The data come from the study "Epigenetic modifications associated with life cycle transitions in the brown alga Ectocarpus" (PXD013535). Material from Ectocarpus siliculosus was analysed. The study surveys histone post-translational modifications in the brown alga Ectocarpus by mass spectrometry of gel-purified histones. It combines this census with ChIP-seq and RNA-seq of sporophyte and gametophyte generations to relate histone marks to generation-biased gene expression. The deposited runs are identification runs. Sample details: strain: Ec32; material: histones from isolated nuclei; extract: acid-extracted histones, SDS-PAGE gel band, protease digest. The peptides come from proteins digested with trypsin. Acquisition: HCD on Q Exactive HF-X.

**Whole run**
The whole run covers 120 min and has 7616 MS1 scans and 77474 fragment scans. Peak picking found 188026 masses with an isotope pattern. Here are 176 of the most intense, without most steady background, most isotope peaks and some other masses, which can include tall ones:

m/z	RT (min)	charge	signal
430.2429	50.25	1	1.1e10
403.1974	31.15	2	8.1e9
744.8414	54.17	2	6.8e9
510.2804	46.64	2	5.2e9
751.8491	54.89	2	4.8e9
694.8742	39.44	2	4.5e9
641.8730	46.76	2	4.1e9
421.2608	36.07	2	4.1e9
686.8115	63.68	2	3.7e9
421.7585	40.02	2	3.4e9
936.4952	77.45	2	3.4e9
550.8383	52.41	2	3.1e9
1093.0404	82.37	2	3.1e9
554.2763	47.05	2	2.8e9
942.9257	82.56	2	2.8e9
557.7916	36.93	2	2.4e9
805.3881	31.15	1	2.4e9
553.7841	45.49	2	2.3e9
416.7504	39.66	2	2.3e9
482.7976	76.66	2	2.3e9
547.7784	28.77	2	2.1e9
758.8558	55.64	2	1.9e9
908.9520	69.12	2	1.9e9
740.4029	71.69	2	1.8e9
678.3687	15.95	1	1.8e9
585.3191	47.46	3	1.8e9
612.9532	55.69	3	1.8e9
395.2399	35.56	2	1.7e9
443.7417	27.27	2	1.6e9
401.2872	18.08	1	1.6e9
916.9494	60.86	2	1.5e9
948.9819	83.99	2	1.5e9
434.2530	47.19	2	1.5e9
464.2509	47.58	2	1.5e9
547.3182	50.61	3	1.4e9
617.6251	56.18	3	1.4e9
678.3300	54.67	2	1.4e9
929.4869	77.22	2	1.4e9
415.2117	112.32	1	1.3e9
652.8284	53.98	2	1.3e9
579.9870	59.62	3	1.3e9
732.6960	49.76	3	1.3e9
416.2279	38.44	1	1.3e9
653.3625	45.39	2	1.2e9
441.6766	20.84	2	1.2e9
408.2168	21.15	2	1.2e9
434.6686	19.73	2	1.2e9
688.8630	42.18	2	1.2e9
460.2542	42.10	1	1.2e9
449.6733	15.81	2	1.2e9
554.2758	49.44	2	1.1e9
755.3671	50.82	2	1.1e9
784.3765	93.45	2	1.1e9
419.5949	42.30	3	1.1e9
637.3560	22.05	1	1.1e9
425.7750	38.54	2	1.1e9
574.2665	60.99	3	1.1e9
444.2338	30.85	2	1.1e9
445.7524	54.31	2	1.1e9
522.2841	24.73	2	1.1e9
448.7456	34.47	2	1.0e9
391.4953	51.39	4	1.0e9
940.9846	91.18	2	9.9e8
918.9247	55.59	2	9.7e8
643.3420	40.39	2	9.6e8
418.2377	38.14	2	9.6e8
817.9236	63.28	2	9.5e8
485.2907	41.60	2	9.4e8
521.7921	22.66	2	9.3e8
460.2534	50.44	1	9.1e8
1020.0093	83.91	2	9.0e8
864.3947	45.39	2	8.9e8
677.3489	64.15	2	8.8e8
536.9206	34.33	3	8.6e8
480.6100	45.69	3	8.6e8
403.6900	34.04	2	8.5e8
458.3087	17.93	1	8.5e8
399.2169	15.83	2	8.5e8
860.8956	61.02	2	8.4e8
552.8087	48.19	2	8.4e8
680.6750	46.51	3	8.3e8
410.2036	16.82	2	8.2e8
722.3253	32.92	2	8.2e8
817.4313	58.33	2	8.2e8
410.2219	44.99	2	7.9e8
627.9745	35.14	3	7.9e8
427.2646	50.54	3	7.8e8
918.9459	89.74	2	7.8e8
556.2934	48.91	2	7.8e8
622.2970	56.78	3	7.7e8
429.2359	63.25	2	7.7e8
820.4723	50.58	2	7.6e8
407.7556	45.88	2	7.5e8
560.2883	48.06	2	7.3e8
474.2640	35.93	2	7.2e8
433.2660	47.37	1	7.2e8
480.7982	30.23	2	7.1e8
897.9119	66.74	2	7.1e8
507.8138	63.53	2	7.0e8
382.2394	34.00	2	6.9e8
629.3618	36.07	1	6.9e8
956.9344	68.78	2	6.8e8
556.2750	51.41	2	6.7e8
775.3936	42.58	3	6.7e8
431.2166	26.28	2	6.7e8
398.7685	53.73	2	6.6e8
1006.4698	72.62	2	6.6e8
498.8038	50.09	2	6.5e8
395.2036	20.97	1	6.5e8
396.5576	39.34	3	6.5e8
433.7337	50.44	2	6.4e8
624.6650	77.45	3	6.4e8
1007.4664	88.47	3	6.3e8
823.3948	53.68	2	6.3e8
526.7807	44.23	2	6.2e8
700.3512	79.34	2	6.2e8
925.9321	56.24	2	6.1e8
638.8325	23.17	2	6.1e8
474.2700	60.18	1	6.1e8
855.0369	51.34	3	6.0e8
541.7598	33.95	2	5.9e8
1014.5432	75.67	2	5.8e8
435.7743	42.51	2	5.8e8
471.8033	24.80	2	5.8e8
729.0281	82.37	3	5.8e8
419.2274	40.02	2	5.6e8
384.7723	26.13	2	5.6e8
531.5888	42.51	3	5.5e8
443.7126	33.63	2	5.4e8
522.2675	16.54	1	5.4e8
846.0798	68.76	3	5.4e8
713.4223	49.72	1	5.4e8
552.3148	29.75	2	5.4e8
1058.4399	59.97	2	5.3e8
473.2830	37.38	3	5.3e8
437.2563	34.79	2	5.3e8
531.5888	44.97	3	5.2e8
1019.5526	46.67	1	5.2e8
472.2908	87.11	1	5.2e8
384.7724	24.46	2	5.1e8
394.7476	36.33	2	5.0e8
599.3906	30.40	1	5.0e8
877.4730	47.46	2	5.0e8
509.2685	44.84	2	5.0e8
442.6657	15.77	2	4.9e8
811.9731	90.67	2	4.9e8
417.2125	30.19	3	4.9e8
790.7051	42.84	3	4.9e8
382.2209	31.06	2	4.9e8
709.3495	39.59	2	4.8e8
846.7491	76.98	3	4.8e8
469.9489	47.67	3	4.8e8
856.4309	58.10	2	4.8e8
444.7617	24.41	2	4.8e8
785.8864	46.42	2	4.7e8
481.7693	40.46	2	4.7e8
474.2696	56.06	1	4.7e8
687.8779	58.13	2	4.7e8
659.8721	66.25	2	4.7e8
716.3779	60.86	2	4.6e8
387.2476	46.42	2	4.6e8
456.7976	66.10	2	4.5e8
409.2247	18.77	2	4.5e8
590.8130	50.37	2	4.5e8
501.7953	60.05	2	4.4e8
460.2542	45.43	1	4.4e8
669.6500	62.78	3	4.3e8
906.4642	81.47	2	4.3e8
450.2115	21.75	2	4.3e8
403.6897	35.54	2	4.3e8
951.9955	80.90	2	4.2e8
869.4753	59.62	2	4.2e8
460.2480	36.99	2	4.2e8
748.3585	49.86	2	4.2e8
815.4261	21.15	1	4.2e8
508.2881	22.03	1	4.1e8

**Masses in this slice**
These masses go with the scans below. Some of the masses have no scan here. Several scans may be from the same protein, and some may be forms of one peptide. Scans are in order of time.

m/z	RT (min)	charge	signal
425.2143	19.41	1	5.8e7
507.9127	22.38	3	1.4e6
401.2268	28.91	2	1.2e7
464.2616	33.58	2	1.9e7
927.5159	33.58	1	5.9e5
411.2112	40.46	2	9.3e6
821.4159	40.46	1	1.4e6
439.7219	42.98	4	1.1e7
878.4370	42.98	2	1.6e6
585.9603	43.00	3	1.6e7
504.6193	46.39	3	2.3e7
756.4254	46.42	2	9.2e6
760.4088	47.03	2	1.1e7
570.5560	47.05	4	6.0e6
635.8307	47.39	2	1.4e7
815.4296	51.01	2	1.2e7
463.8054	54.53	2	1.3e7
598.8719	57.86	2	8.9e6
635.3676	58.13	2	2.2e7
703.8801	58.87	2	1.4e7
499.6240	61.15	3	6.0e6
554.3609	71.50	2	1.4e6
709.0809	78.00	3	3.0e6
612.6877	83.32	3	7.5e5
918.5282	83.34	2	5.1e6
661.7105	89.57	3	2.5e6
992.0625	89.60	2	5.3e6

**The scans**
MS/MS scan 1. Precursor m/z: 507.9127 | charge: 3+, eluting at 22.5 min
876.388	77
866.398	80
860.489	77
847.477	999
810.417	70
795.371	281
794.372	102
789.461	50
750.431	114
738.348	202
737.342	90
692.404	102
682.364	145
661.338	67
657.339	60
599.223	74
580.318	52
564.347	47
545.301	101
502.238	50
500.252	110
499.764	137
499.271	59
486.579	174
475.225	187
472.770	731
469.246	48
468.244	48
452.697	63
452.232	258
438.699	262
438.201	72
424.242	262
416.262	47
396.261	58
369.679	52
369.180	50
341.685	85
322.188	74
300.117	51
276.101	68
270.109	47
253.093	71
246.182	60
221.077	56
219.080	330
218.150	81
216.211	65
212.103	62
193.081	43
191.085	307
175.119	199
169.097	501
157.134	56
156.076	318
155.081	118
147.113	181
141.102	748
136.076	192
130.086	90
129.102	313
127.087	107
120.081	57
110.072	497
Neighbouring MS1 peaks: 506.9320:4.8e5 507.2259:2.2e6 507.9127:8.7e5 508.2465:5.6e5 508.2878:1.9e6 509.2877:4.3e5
Fragment matches: [(175.119, "y1+"), (416.262, "y3+"), (545.301, "y4+"), (682.364, "y5+"), (341.685, "y5++"), (810.417, "y6+"), (253.093, "b2+"), (599.223, "b5+"), (300.117, "b5++"), (486.579, "precursor-CH4SO+++"), (502.238, "precursor-NH3+++"), (110.072, "immonium H")]
First choice: HDQAM(ox)LQHEQIR [90%]
Probable co-eluting peptide: M(ox)AGPGDSYAK, charge 2, m/z 506.72; its peaks: y1+ 147.113, y2+ 218.150, b2+ 219.080, b3+ 276.101, y4+ 468.244, y7+ 737.342, y8+ 794.372

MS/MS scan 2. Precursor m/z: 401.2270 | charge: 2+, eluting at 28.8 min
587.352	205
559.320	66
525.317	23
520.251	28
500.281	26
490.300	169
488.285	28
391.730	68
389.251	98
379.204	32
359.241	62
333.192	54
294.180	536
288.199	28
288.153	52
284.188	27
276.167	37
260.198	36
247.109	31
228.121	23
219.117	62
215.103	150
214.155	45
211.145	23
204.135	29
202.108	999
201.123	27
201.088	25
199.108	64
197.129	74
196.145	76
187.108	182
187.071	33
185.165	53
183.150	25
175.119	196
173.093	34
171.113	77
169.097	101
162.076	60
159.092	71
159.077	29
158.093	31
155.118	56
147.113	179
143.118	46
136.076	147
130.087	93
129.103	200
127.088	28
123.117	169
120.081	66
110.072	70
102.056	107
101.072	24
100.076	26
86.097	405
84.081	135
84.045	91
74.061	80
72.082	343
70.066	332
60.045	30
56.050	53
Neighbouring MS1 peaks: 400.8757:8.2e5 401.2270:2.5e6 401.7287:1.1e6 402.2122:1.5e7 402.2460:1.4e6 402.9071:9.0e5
Fragment matches: [(175.119, "y1+"), (276.167, "y2+"), (389.251, "y3+"), (490.300, "y4+"), (587.352, "y5+"), (294.180, "y5++"), (215.103, "b2+"), (158.093, "y1-NH3+"), (187.108, "a2+"), (70.066, "immonium P"), (72.082, "immonium V"), (74.061, "immonium T"), (86.097, "immonium L/I")]
First choice: VDPTLTR [80%]

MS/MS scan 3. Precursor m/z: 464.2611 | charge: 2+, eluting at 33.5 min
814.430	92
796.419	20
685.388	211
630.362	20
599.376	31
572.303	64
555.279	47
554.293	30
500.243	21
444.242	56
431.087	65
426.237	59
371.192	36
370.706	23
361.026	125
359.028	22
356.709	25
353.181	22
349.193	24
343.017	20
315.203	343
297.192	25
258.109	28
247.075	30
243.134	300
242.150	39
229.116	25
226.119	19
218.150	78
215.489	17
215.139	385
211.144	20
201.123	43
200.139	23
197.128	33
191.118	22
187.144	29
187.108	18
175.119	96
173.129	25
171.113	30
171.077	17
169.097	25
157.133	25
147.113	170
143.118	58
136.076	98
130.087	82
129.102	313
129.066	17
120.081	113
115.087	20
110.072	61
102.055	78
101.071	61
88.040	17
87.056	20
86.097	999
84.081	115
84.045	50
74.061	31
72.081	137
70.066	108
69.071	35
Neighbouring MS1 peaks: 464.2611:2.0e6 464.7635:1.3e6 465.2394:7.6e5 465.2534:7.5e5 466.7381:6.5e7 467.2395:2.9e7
Fragment matches: [(147.113, "y1+"), (218.150, "y2+"), (315.203, "y3+"), (444.242, "y4+"), (572.303, "y5+"), (685.388, "y6+"), (814.430, "y7+"), (243.134, "b2+"), (129.102, "y1-H2O+"), (130.087, "y1-NH3+"), (200.139, "y2-H2O+"), (201.123, "y2-NH3+"), (297.192, "y3-H2O+"), (426.237, "y4-H2O+"), (554.293, "y5-H2O+"), (555.279, "y5-NH3+"), (796.419, "y7-H2O+"), (215.139, "a2+"), (169.097, "internal PA"), (242.150, "internal IQ"), (258.109, "internal QE"), (353.181, "internal EIQ-H2O"), (371.192, "internal EIQ"), (70.066, "immonium P"), (84.045, "immonium E-H2O"), (84.081, "immonium K-NH3"), (86.097, "immonium L/I"), (101.071, "immonium Q"), (102.055, "immonium E")]
First choice: IEIQEPAK [99%]

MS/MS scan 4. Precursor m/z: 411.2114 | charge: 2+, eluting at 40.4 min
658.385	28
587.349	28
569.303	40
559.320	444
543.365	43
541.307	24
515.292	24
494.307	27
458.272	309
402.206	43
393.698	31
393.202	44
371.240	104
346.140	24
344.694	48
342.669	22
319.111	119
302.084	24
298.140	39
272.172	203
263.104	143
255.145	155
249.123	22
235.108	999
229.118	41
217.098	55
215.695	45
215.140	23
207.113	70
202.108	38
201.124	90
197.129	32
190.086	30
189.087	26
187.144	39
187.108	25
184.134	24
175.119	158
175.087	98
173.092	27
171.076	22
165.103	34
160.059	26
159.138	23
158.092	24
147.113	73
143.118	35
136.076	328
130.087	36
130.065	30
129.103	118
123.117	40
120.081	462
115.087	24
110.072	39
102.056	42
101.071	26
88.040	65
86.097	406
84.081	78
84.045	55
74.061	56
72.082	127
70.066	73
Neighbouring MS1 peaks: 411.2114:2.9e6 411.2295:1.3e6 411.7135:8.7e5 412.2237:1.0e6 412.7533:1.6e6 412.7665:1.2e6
Fragment matches: [(175.119, "y1+"), (272.172, "y2+"), (371.240, "y3+"), (458.272, "y4+"), (559.320, "y5+"), (263.104, "b2+"), (158.092, "y1-NH3+"), (255.145, "y2-NH3+"), (541.307, "y5-H2O+"), (344.694, "y6-H2O++"), (346.140, "b3-H2O+"), (88.040, "a1+"), (235.108, "a2+"), (402.206, "precursor-H2O++"), (171.076, "internal TS-H2O"), (187.108, "internal SV"), (189.087, "internal TS"), (197.129, "internal VP"), (249.123, "internal FT"), (70.066, "immonium P"), (72.082, "immonium V"), (74.061, "immonium T"), (120.081, "immonium F")]
First choice: DFTSVPR [99%]

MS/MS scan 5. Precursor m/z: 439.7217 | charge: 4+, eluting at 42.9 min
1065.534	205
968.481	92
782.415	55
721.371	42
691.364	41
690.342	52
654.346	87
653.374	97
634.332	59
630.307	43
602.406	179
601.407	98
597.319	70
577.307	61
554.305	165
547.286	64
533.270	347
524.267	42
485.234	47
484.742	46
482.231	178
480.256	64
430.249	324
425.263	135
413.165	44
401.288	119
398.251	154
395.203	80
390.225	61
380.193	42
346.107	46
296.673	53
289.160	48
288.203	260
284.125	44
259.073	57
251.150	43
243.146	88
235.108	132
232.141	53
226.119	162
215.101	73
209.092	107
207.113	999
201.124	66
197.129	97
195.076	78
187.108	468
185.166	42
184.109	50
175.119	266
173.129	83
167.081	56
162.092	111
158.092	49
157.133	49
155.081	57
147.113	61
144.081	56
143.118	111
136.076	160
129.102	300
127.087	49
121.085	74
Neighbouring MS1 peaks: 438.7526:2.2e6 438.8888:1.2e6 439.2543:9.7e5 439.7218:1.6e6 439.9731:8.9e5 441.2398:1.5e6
Fragment matches: [(175.119, "y1+"), (288.203, "y2+"), (425.263, "y3+"), (554.305, "y4+"), (653.374, "y5+"), (782.415, "y6+"), (968.481, "y8+"), (484.742, "y8++"), (1065.534, "y9+"), (533.270, "y9++"), (597.319, "y10++"), (654.346, "y11++"), (235.108, "b2+"), (158.092, "y1-NH3+"), (524.267, "y9-H2O++"), (207.113, "a2+"), (127.087, "internal PG-CO"), (155.081, "internal PG"), (187.108, "internal DV-CO"), (215.101, "internal DV"), (243.146, "internal NK"), (251.150, "internal HL"), (284.125, "internal PGE"), (380.193, "internal EHL"), (413.165, "internal PGEE")]
First choice: SFDVNKPGEEVEHLR [99%]

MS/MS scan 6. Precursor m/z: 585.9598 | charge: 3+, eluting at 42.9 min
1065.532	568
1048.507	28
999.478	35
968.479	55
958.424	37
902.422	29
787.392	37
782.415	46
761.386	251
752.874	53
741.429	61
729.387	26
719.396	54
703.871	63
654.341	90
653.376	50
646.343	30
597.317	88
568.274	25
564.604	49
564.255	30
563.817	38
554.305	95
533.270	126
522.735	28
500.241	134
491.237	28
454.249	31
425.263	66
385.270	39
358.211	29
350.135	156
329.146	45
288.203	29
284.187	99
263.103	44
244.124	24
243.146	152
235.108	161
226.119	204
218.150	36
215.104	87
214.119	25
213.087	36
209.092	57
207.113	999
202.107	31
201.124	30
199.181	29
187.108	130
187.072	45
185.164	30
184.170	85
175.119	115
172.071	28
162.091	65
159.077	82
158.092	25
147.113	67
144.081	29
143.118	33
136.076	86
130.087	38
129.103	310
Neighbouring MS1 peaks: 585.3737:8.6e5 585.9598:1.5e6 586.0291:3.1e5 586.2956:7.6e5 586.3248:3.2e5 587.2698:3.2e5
The same neutral mass as scan 5, in a different charge state and at about the same time. Recurring here: scan 5's y4+, y5+, y6+, y8+, y9+, y9++, y10++ and y11++.
Fragment matches: [(175.119, "y1+"), (288.203, "y2+"), (425.263, "y3+"), (554.305, "y4+"), (653.376, "y5+"), (782.415, "y6+"), (968.479, "y8+"), (1065.532, "y9+"), (533.270, "y9++"), (597.317, "y10++"), (654.341, "y11++"), (703.871, "y12++"), (761.386, "y13++"), (235.108, "b2+"), (350.135, "b3+"), (158.092, "y1-NH3+"), (1048.507, "y9-NH3+"), (752.874, "y13-NH3++"), (207.113, "a2+"), (159.077, "internal GE-CO"), (187.072, "internal GE"), (187.108, "internal DV-CO"), (214.119, "internal VN"), (215.104, "internal DV"), (243.146, "internal NK"), (263.103, "internal FD"), (329.146, "internal DVN")]
First choice: SFDVNKPGEEVEHLR [99%]

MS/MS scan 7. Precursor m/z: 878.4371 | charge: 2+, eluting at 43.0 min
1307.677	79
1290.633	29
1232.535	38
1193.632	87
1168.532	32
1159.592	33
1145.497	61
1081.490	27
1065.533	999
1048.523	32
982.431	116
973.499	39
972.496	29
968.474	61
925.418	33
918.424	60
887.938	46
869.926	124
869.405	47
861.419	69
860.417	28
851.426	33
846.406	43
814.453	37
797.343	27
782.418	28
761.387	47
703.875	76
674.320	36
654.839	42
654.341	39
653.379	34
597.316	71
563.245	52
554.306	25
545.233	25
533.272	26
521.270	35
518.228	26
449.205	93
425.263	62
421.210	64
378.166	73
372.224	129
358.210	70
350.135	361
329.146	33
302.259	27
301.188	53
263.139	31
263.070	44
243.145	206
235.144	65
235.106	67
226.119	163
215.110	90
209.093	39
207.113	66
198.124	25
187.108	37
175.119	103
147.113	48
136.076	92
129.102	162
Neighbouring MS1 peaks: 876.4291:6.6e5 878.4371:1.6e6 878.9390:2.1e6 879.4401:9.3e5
Same neutral mass as scan 5, in a different charge state and at about the same time. The peaks in common include that scan's y4+, y5+, y6+, y8+, y9+, y9++, y10++ and y11++.
Fragment matches: [(175.119, "y1+"), (425.263, "y3+"), (554.306, "y4+"), (653.379, "y5+"), (782.418, "y6+"), (968.474, "y8+"), (1065.533, "y9+"), (533.272, "y9++"), (1193.632, "y10+"), (597.316, "y10++"), (1307.677, "y11+"), (654.341, "y11++"), (703.875, "y12++"), (761.387, "y13++"), (235.106, "b2+"), (350.135, "b3+"), (449.205, "b4+"), (563.245, "b5+"), (545.233, "b5-H2O+"), (674.320, "b6-NH3+"), (207.113, "a2+"), (421.210, "a4+"), (869.926, "precursor-NH3++"), (243.145, "internal NK"), (329.146, "internal DVN"), (654.839, "y11++ M+1")]
First choice: SFDVNKPGEEVEHLR [99%]

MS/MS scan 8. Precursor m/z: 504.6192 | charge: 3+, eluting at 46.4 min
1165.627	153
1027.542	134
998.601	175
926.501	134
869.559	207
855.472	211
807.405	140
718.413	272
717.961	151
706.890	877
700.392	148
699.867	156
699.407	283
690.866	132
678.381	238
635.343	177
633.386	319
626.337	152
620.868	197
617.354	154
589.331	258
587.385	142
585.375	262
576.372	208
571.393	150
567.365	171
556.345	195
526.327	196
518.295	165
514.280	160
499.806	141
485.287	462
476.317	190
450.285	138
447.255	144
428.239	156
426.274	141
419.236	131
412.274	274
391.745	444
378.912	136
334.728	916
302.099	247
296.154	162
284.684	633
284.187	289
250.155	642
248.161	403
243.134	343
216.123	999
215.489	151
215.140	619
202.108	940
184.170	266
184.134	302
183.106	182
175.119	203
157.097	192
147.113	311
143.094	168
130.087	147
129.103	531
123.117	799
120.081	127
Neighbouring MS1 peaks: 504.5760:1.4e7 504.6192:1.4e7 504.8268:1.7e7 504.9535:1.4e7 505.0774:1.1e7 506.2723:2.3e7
Fragment matches: [(147.113, "y1+"), (248.161, "y2+"), (869.559, "y8+"), (998.601, "y9+"), (499.806, "y9++"), (556.345, "y10++"), (620.868, "y11++"), (678.381, "y12++"), (706.890, "y13++"), (157.097, "b2+"), (1165.627, "b11+"), (130.087, "y1-NH3+"), (426.274, "y8-H2O++"), (129.103, "a2+"), (302.099, "internal GDE")]
First choice: VGDEIEVRPGIVTK [99%]

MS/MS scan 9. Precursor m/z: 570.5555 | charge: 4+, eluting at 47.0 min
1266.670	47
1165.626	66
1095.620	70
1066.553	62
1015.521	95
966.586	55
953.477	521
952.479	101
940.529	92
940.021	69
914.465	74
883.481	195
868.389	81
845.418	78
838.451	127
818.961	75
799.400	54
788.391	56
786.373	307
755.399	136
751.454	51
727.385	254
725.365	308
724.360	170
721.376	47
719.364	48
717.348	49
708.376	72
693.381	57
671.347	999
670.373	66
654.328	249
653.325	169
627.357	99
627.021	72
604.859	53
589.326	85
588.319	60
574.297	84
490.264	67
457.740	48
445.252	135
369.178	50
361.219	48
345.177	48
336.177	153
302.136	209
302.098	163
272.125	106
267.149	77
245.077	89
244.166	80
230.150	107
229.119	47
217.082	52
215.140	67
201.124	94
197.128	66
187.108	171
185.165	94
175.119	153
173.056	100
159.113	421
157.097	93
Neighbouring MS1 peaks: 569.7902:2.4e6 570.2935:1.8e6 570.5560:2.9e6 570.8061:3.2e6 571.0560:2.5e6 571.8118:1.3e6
Against scan 8, the neutral mass is about 767.36 Da heavier. Shared peaks include that scan's b2+ and b11+. Shifted by that mass, divided by the ion's charge: scan 8's y1+ to 914.465 (y8+ here), y2+ to 1015.521 (y9+ here), y9++ to 883.481 (y16++ here), y10++ to 940.021 (y17++ here).
Fragment matches: [(175.119, "y1+"), (445.252, "y4+"), (574.297, "y5+"), (671.347, "y6+"), (336.177, "y6++"), (786.373, "y7+"), (914.465, "y8+"), (457.740, "y8++"), (1015.521, "y9+"), (818.961, "y15++"), (883.481, "y16++"), (589.326, "y16+++"), (940.021, "y17++"), (627.021, "y17+++"), (708.376, "y19+++"), (727.385, "y20+++"), (157.097, "b2+"), (272.125, "b3+"), (1165.626, "b11+"), (654.328, "y6-NH3+"), (1266.670, "y12-H2O+"), (724.360, "b7-H2O+"), (173.056, "internal GD"), (201.124, "internal VT"), (217.082, "internal DE-CO"), (229.119, "internal EV"), (230.150, "internal TK"), (245.077, "internal DE"), (302.098, "internal GDE"), (345.177, "internal TKD"), (627.357, "y17+++ M+1"), (940.529, "y17++ M+1")]
First choice: VGDEIEVRPGIVTKDPEGNVR [99%]
Probable co-eluting peptide: SVDLAYESVR, charge 2, m/z 569.79; its peaks: b2+ 187.108, b3+ 302.136, y3+ 361.219, y4+ 490.264, y5+ 653.325, y8+ 952.479

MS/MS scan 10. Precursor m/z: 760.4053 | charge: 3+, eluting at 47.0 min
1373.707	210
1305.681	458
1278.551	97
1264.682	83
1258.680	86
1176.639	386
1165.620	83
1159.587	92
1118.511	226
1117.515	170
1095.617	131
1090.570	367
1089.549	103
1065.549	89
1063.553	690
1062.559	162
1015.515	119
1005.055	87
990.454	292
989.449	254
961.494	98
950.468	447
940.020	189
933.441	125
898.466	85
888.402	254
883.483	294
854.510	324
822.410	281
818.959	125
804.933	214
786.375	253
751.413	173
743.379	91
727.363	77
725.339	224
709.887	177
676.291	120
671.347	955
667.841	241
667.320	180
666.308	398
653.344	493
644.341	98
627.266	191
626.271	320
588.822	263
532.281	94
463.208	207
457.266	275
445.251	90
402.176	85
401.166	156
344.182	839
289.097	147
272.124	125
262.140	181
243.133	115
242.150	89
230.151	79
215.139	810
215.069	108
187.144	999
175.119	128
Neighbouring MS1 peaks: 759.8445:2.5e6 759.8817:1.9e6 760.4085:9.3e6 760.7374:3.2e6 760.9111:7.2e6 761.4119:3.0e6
Same neutral mass as scan 9, at another charge and at about the same time. The peaks in common include that scan's y1+, y4+, y6+, y7+, y9+, y15++, y16++ and y17++.
Fragment matches: [(175.119, "y1+"), (445.251, "y4+"), (671.347, "y6+"), (786.375, "y7+"), (1015.515, "y9+"), (818.959, "y15++"), (883.483, "y16++"), (940.020, "y17++"), (1090.570, "y20++"), (272.124, "b3+"), (401.166, "b4+"), (898.466, "b8+"), (1165.620, "b11+"), (1264.682, "b12+"), (804.933, "b15++")]
First choice: VGDEIEVRPGIVTKDPEGNVR [99%]
Probable co-eluting peptide: TLEILQRPGSYDK, charge 2, m/z 760.41; its peaks: b2+ 215.139, y2+ 262.140, b3+ 344.182, b4+ 457.266, y6+ 666.308, y7+ 822.410, b7+ 854.510, y8+ 950.468, y9+ 1063.553, b10+ 1095.617, y10+ 1176.639, b11+ 1258.680, y11+ 1305.681, b12+ 1373.707

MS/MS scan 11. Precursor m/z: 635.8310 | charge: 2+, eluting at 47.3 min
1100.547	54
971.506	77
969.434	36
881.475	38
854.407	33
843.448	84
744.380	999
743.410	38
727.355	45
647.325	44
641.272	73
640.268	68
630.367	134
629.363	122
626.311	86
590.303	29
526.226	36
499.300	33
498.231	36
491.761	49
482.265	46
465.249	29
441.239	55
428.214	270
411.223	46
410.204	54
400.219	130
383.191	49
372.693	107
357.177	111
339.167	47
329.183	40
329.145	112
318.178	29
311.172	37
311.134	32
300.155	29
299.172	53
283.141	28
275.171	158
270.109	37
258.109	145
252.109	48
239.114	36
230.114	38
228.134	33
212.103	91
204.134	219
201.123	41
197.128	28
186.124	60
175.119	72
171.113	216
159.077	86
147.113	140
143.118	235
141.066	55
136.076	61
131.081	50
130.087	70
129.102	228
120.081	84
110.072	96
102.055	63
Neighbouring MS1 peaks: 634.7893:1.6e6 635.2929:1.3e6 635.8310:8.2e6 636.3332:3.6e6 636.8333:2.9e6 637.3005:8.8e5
Fragment matches: [(175.119, "y1+"), (590.303, "y5+"), (647.325, "y6+"), (744.380, "y7+"), (372.693, "y7++"), (843.448, "y8+"), (971.506, "y10+"), (1100.547, "y11+"), (171.113, "b2+"), (300.155, "b3+"), (357.177, "b4+"), (428.214, "b5+"), (727.355, "y7-NH3+"), (339.167, "b4-H2O+"), (410.204, "b5-H2O+"), (143.118, "a2+"), (329.183, "a4+"), (400.219, "a5+"), (197.128, "internal VP"), (212.103, "internal GPG"), (228.134, "internal GAV"), (258.109, "internal EGA"), (102.055, "immonium E"), (120.081, "immonium F")]
First choice: AVEGAVPGPGNFR [99%]

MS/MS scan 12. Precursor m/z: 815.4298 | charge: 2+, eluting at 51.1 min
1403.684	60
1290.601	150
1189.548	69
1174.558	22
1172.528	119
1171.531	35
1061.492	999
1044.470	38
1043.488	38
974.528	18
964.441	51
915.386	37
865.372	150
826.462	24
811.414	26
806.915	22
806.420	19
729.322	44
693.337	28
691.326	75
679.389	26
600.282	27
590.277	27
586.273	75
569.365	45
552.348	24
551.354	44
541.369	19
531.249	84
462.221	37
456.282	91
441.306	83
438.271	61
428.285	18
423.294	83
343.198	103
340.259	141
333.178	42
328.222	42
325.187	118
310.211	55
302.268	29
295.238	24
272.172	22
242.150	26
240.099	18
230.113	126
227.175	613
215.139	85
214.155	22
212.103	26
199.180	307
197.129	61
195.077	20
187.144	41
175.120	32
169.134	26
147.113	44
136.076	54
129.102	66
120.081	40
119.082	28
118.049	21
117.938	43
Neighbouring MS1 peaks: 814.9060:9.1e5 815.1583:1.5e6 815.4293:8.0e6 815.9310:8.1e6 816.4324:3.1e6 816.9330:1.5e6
Fragment matches: [(147.113, "y1+"), (333.178, "y3+"), (462.221, "y4+"), (590.277, "y5+"), (691.326, "y6+"), (865.372, "y7+"), (964.441, "y8+"), (1061.492, "y9+"), (531.249, "y9++"), (1189.548, "y10+"), (1290.601, "y11+"), (1403.684, "y12+"), (227.175, "b2+"), (340.259, "b3+"), (441.306, "b4+"), (569.365, "b5+"), (129.102, "y1-H2O+"), (1043.488, "y9-H2O+"), (1044.470, "y9-NH3+"), (1171.531, "y10-H2O+"), (1172.528, "y10-NH3+"), (586.273, "y10-H2O++"), (693.337, "y12-H2O++"), (423.294, "b4-H2O+"), (551.354, "b5-H2O+"), (199.180, "a2+"), (541.369, "a5+"), (806.420, "precursor-H2O++"), (806.915, "precursor-NH3++"), (169.134, "internal PV-CO"), (187.144, "internal LT-CO"), (197.129, "internal PV"), (212.103, "internal TQ-H2O"), (215.139, "internal LT"), (230.113, "internal TQ"), (310.211, "internal LLT-H2O"), (325.187, "internal QPV"), (328.222, "internal LLT"), (343.198, "internal LTQ"), (456.282, "internal LLTQ"), (600.282, "internal PVC(pam)TQ"), (729.322, "internal PVC(pam)TQE")]
First choice: ILLTQPVC(pam)TQEGEK [90%]

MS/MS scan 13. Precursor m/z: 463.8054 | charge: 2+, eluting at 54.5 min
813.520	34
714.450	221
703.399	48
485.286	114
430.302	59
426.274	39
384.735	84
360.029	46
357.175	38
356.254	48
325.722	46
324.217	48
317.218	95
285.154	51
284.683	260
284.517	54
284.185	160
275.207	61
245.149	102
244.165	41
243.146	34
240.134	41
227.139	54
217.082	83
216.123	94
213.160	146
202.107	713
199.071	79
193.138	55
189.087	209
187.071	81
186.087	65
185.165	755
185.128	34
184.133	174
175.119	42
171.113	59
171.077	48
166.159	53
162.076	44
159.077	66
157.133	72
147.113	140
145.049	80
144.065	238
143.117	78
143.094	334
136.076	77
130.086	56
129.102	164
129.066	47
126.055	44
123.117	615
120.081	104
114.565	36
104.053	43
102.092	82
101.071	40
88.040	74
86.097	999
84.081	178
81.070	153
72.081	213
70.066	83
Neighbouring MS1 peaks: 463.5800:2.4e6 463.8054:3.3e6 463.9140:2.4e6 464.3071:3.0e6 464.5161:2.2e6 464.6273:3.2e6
Fragment matches: [(147.113, "y1+"), (317.218, "y3+"), (430.302, "y4+"), (714.450, "y7+"), (813.520, "y8+"), (213.160, "b2+"), (129.102, "y1-H2O+"), (130.086, "y1-NH3+"), (185.165, "a2+"), (285.154, "internal VGQ"), (72.081, "immonium V"), (84.081, "immonium K-NH3"), (86.097, "immonium L/I"), (101.071, "immonium Q")]
First choice: LVGQVLGLK [99%]

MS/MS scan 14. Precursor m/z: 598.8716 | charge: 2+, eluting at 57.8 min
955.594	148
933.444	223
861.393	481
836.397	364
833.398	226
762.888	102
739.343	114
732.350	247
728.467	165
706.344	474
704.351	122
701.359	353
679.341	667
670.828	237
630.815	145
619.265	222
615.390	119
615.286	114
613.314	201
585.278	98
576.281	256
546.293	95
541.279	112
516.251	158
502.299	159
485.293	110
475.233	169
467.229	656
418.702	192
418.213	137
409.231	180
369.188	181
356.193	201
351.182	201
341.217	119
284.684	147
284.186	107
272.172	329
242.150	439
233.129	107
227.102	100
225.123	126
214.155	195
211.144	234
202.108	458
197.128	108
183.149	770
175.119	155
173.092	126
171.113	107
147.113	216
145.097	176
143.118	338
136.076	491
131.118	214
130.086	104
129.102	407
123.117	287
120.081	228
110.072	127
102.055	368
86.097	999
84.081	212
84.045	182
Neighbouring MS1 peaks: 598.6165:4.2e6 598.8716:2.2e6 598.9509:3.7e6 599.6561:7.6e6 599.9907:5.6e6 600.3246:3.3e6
Fragment matches: [(147.113, "y1+"), (502.299, "y4+"), (728.467, "y6+"), (955.594, "y8+"), (242.150, "b2+"), (356.193, "b3+"), (129.102, "y1-H2O+"), (130.086, "y1-NH3+"), (225.123, "b2-NH3+"), (214.155, "a2+"), (84.045, "immonium Q-NH3"), (84.081, "immonium K-NH3"), (86.097, "immonium L/I")]
First choice: LQNIIILQNK [99%]

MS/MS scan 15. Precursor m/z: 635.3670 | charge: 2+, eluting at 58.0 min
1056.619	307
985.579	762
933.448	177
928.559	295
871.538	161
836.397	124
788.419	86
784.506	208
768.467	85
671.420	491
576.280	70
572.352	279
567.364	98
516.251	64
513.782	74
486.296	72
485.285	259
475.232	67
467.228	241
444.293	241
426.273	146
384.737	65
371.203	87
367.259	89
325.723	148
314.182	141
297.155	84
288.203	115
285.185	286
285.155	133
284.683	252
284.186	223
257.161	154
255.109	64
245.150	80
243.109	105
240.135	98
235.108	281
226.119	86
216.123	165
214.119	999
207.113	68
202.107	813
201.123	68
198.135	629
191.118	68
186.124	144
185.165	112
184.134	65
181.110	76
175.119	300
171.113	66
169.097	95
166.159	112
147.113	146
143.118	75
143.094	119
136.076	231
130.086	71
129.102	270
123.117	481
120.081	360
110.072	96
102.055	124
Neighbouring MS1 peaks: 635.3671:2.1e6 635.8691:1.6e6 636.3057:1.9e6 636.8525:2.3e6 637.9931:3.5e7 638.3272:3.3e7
Fragment matches: [(175.119, "y1+"), (288.203, "y2+"), (444.293, "y4+"), (572.352, "y5+"), (671.420, "y6+"), (784.506, "y7+"), (871.538, "y8+"), (928.559, "y9+"), (985.579, "y10+"), (1056.619, "y11+"), (214.119, "b3+"), (285.155, "b4+"), (186.124, "a3+"), (257.161, "a4+")]
First choice: GGVAGGSIVQGVLR [99%]

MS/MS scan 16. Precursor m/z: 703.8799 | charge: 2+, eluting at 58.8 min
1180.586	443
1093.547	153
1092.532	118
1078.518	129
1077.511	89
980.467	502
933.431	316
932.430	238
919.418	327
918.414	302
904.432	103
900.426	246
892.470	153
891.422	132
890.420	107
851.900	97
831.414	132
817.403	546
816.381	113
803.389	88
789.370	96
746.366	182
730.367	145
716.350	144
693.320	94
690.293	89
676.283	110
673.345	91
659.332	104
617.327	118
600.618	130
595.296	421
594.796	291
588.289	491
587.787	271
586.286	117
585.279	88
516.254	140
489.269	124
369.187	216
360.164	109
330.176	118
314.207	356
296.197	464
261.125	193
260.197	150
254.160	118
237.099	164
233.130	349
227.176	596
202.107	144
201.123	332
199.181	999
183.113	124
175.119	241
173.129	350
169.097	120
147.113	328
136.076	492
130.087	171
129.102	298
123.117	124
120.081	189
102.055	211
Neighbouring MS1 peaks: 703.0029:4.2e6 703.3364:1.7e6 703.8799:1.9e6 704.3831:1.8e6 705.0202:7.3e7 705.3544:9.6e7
Fragment matches: [(147.113, "y1+"), (260.197, "y2+"), (489.269, "y4+"), (617.327, "y5+"), (746.366, "y6+"), (817.403, "y7+"), (980.467, "y8+"), (1093.547, "y9+"), (1180.586, "y10+"), (227.176, "b2+"), (314.207, "b3+"), (129.102, "y1-H2O+"), (130.087, "y1-NH3+"), (296.197, "b3-H2O+"), (199.181, "a2+"), (102.055, "immonium E"), (136.076, "immonium Y")]
First choice: ILSLYAEQNDLK [99%]

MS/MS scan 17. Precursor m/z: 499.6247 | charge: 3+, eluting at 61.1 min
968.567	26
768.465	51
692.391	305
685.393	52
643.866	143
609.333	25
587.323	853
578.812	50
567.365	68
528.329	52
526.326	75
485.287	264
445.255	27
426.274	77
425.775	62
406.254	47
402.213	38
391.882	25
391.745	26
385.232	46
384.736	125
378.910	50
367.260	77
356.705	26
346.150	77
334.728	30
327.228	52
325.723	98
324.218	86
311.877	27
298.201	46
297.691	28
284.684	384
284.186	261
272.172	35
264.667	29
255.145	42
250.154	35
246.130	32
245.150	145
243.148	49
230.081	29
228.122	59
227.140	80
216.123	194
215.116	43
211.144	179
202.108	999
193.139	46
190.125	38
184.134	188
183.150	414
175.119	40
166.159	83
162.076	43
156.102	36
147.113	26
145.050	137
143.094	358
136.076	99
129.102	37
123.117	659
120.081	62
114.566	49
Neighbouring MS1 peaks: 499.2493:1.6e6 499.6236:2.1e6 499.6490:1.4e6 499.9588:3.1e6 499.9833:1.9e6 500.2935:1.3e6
Fragment matches: [(175.119, "y1+"), (272.172, "y2+"), (587.323, "y10++"), (391.882, "y10+++"), (643.866, "y11++"), (692.391, "y12++"), (211.144, "b2+"), (255.145, "y2-NH3+"), (578.812, "y10-NH3++"), (183.150, "a2+"), (120.081, "immonium F")]
First choice: IPIPVRDFTSVPR [90%]

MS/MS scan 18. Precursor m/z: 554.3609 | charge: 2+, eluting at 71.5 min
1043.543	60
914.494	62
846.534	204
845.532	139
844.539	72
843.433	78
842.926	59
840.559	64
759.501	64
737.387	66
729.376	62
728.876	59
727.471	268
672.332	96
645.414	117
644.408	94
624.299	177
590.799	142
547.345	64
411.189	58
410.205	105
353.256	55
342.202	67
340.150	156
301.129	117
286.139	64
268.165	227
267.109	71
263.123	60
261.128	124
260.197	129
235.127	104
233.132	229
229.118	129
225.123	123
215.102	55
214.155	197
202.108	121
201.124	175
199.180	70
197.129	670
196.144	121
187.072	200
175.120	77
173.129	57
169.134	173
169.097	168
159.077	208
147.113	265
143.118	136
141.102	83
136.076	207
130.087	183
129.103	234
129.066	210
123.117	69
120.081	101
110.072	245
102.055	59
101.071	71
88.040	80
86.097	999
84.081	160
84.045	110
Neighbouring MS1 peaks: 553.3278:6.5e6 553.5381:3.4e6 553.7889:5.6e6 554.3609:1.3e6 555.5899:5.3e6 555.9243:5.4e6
Fragment matches: [(147.113, "y1+"), (260.197, "y2+"), (727.471, "y7+"), (840.559, "y8+"), (169.097, "b2+"), (268.165, "b3+"), (129.103, "y1-H2O+"), (130.087, "y1-NH3+"), (141.102, "a2+"), (84.081, "immonium K-NH3"), (86.097, "immonium L/I")]
First choice: APVIPISAVLK [99%]

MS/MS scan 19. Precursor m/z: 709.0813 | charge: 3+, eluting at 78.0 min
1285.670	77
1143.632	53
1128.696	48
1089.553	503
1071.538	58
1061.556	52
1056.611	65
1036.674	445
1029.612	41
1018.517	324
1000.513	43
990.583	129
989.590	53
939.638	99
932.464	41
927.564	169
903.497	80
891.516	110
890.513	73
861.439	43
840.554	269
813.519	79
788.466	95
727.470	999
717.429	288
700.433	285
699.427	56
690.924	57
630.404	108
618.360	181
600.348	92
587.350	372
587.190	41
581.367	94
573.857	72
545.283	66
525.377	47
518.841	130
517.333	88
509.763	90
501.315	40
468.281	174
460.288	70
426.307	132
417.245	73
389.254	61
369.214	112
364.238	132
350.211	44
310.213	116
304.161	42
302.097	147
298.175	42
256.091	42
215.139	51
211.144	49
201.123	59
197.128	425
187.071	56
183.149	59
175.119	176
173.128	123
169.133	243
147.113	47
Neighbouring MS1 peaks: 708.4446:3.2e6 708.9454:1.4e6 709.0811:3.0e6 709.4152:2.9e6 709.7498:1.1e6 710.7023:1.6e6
Relative to scan 18, the neutral mass is about 1017.51 Da heavier. The peaks in common include that scan's y1+, y7+ and y8+. Shifted by that mass: scan 18's b3+ to 1285.670 (b13+ here).
Fragment matches: [(147.113, "y1+"), (517.333, "y5+"), (727.470, "y7+"), (364.238, "y7++"), (840.554, "y8+"), (1036.674, "y10+"), (518.841, "y10++"), (389.254, "b3+"), (460.288, "b4+"), (618.360, "b6+"), (717.429, "b7+"), (788.466, "b8+"), (903.497, "b9+"), (1018.517, "b10+"), (509.763, "b10++"), (1089.553, "b11+"), (545.283, "b11++"), (1285.670, "b13+"), (600.348, "b6-H2O+"), (350.211, "b7-H2O++"), (1000.513, "b10-H2O+"), (1071.538, "b11-H2O+"), (1061.556, "a11+"), (169.133, "internal PV-CO"), (173.128, "internal TV-CO"), (183.149, "internal IP-CO"), (187.071, "internal AD"), (197.128, "internal PV"), (201.123, "internal TV"), (211.144, "internal IP"), (298.175, "internal PIS"), (302.097, "internal ADD"), (310.213, "internal PVI"), (369.214, "internal PISA"), (468.281, "internal PISAV"), (581.367, "internal PISAVL")]
First choice: K(me)FVAGTVADDAPVIPISAVLK [85%]

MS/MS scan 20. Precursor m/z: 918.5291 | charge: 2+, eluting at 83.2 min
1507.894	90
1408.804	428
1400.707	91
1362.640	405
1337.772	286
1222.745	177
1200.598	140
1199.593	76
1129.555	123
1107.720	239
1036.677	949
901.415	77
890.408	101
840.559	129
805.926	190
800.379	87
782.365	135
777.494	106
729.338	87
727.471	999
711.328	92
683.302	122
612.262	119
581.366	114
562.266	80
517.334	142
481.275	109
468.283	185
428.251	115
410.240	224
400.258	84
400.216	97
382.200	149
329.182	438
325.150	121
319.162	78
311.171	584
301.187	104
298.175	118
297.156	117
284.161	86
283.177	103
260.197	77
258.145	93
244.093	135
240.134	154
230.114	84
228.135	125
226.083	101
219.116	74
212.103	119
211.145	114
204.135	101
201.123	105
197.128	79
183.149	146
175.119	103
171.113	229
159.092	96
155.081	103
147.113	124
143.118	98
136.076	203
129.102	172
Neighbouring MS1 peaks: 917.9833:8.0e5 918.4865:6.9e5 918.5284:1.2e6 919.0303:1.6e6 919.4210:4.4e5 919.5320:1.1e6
Against scan 18, this peptide measures about 728.34 Da heavier. Shared peaks include that scan's y1+, y2+, y7+ and y8+.
Fragment matches: [(147.113, "y1+"), (260.197, "y2+"), (517.334, "y5+"), (727.471, "y7+"), (840.559, "y8+"), (1036.677, "y10+"), (1107.720, "y11+"), (1222.745, "y12+"), (1337.772, "y13+"), (1408.804, "y14+"), (171.113, "b2+"), (228.135, "b3+"), (329.182, "b4+"), (428.251, "b5+"), (729.338, "b8+"), (800.379, "b9+"), (129.102, "y1-H2O+"), (311.171, "b4-H2O+"), (410.240, "b5-H2O+"), (481.275, "b6-H2O+"), (711.328, "b8-H2O+"), (782.365, "b9-H2O+"), (143.118, "a2+"), (301.187, "a4+"), (400.258, "a5+"), (183.149, "internal IP-CO"), (197.128, "internal PV"), (201.123, "internal TV"), (211.145, "internal IP"), (212.103, "internal AGT-H2O"), (230.114, "internal AGT"), (240.134, "internal GTV-H2O"), (258.145, "internal GTV"), (298.175, "internal PIS"), (468.283, "internal PISAV"), (581.366, "internal PISAVL")]
First choice: VAGTVADDAPVIPISAVLK [99%]

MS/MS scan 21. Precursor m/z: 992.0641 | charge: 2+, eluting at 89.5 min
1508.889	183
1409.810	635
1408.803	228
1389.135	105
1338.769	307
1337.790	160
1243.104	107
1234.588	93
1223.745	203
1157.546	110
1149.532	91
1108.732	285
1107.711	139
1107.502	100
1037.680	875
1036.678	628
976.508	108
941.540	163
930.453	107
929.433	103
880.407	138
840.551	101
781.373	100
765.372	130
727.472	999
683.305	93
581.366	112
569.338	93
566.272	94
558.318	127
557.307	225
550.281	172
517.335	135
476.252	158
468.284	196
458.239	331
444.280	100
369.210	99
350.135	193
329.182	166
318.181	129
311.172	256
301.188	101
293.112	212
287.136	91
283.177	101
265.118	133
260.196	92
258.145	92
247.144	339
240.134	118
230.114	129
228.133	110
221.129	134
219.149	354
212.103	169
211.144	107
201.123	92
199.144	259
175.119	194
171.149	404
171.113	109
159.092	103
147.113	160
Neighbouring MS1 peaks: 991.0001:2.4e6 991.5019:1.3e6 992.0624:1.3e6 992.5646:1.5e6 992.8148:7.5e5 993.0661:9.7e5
Relative to scan 20, the neutral mass is about 147.07 Da heavier. The peaks in common include that scan's y1+, y2+, y5+, y7+, y8+, y10+, y11+ and y14+. Moved by the same mass: that scan's b2+ to 318.181 (b3+ here), b4+ to 476.252 (b5+ here).
Fragment matches: [(147.113, "y1+"), (260.196, "y2+"), (517.335, "y5+"), (727.472, "y7+"), (840.551, "y8+"), (1036.678, "y10+"), (1107.711, "y11+"), (1408.803, "y14+"), (247.144, "b2+"), (318.181, "b3+"), (476.252, "b5+"), (458.239, "b5-H2O+"), (557.307, "b6-H2O+"), (929.433, "b10-H2O+"), (219.149, "a2+"), (212.103, "internal AGT-H2O"), (228.133, "internal VAG"), (230.114, "internal AGT"), (240.134, "internal GTV-H2O"), (258.145, "internal GTV"), (329.182, "internal VAGT"), (468.284, "internal PISAV"), (581.366, "internal PISAVL")]
First choice: FVAGTVADDAPVIPISAVLK [99%]

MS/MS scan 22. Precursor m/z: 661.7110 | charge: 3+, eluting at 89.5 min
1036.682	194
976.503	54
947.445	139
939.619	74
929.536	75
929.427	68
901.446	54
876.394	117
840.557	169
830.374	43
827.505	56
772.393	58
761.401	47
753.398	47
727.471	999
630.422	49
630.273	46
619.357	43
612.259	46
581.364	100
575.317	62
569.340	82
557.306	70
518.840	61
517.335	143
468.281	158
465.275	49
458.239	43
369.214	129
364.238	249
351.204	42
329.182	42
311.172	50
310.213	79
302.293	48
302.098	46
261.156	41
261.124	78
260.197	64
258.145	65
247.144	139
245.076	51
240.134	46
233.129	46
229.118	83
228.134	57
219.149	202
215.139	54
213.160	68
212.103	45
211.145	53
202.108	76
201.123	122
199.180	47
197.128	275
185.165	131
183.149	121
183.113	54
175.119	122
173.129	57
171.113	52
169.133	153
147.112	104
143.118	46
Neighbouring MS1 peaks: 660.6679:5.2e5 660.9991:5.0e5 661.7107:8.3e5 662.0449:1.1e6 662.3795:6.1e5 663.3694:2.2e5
Same neutral mass as scan 21, in a different charge state and at about the same time. Recurring here: scan 21's b2+, y1+, y2+, y5+, y7+, y8+ and y10+.
Fragment matches: [(147.112, "y1+"), (260.197, "y2+"), (517.335, "y5+"), (630.422, "y6+"), (727.471, "y7+"), (364.238, "y7++"), (840.557, "y8+"), (939.619, "y9+"), (1036.682, "y10+"), (518.840, "y10++"), (247.144, "b2+"), (575.317, "b6+"), (947.445, "b10+"), (458.239, "b5-H2O+"), (557.306, "b6-H2O+"), (929.427, "b10-H2O+"), (219.149, "a2+"), (143.118, "internal VA-CO"), (169.133, "internal PV-CO"), (171.113, "internal VA"), (173.129, "internal TV-CO"), (183.113, "internal TV-H2O"), (183.149, "internal IP-CO"), (185.165, "internal VI-CO"), (197.128, "internal PV"), (201.123, "internal TV"), (211.145, "internal IP"), (213.160, "internal VI"), (228.134, "internal VAG"), (240.134, "internal GTV-H2O"), (258.145, "internal GTV"), (302.098, "internal ADD"), (310.213, "internal PVI"), (329.182, "internal VAGT"), (369.214, "internal PISA"), (468.281, "internal PISAV"), (581.364, "internal PISAVL")]
First choice: FVAGTVADDAPVIPISAVLK [99%]

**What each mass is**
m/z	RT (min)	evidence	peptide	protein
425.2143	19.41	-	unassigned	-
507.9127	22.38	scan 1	HDQAM(ox)LQHEQIR	EIF2S3
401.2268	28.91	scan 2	VDPTLTR (uncertain)	EIF2S3, if the peptide is right
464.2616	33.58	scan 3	IEIQEPAK	EIF2S3
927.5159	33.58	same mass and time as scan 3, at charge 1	IEIQEPAK	EIF2S3
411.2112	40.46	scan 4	DFTSVPR	EIF2S3
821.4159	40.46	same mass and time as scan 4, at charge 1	DFTSVPR	EIF2S3
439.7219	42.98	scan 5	SFDVNKPGEEVEHLR	EIF2S3
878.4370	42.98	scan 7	SFDVNKPGEEVEHLR	EIF2S3
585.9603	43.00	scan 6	SFDVNKPGEEVEHLR	EIF2S3
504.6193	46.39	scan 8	VGDEIEVRPGIVTK	EIF2S3
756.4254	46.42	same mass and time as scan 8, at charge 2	VGDEIEVRPGIVTK	EIF2S3
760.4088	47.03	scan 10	VGDEIEVRPGIVTKDPEGNVR	EIF2S3
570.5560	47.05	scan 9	VGDEIEVRPGIVTKDPEGNVR	EIF2S3
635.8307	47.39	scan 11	AVEGAVPGPGNFR	EIF2S3
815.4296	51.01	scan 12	ILLTQPVC(pam)TQEGEK	EIF2S3
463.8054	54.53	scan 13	LVGQVLGLK	EIF2S3
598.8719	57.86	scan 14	LQNIIILQNK	EIF2S3
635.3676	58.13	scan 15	GGVAGGSIVQGVLR	EIF2S3
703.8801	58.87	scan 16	ILSLYAEQNDLK	EIF2S3
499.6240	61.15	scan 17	IPIPVRDFTSVPR	EIF2S3
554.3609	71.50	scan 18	APVIPISAVLK	EIF2S3
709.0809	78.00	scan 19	K(me)FVAGTVADDAPVIPISAVLK	EIF2S3
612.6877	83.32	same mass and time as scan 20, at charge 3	VAGTVADDAPVIPISAVLK	EIF2S3
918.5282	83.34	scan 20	VAGTVADDAPVIPISAVLK	EIF2S3
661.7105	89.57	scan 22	FVAGTVADDAPVIPISAVLK	EIF2S3
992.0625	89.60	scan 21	FVAGTVADDAPVIPISAVLK	EIF2S3

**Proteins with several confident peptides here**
- Scans 1, 3, 4, 5, 6, 7, 8, 9, 10, 11, 12, 13, 14, 15, 16, 17, 18, 19, 20, 21 and 22: 17 peptides of protein-synthesizing GTPase (EIF2S3, D8LMY1). These scans cover residues 71-83, 158-167, 173-205, 219-231, 237-286, 294-305, 329-337, 403-416 and 441-448 of its 448 residues. Scan 2 may belong here too.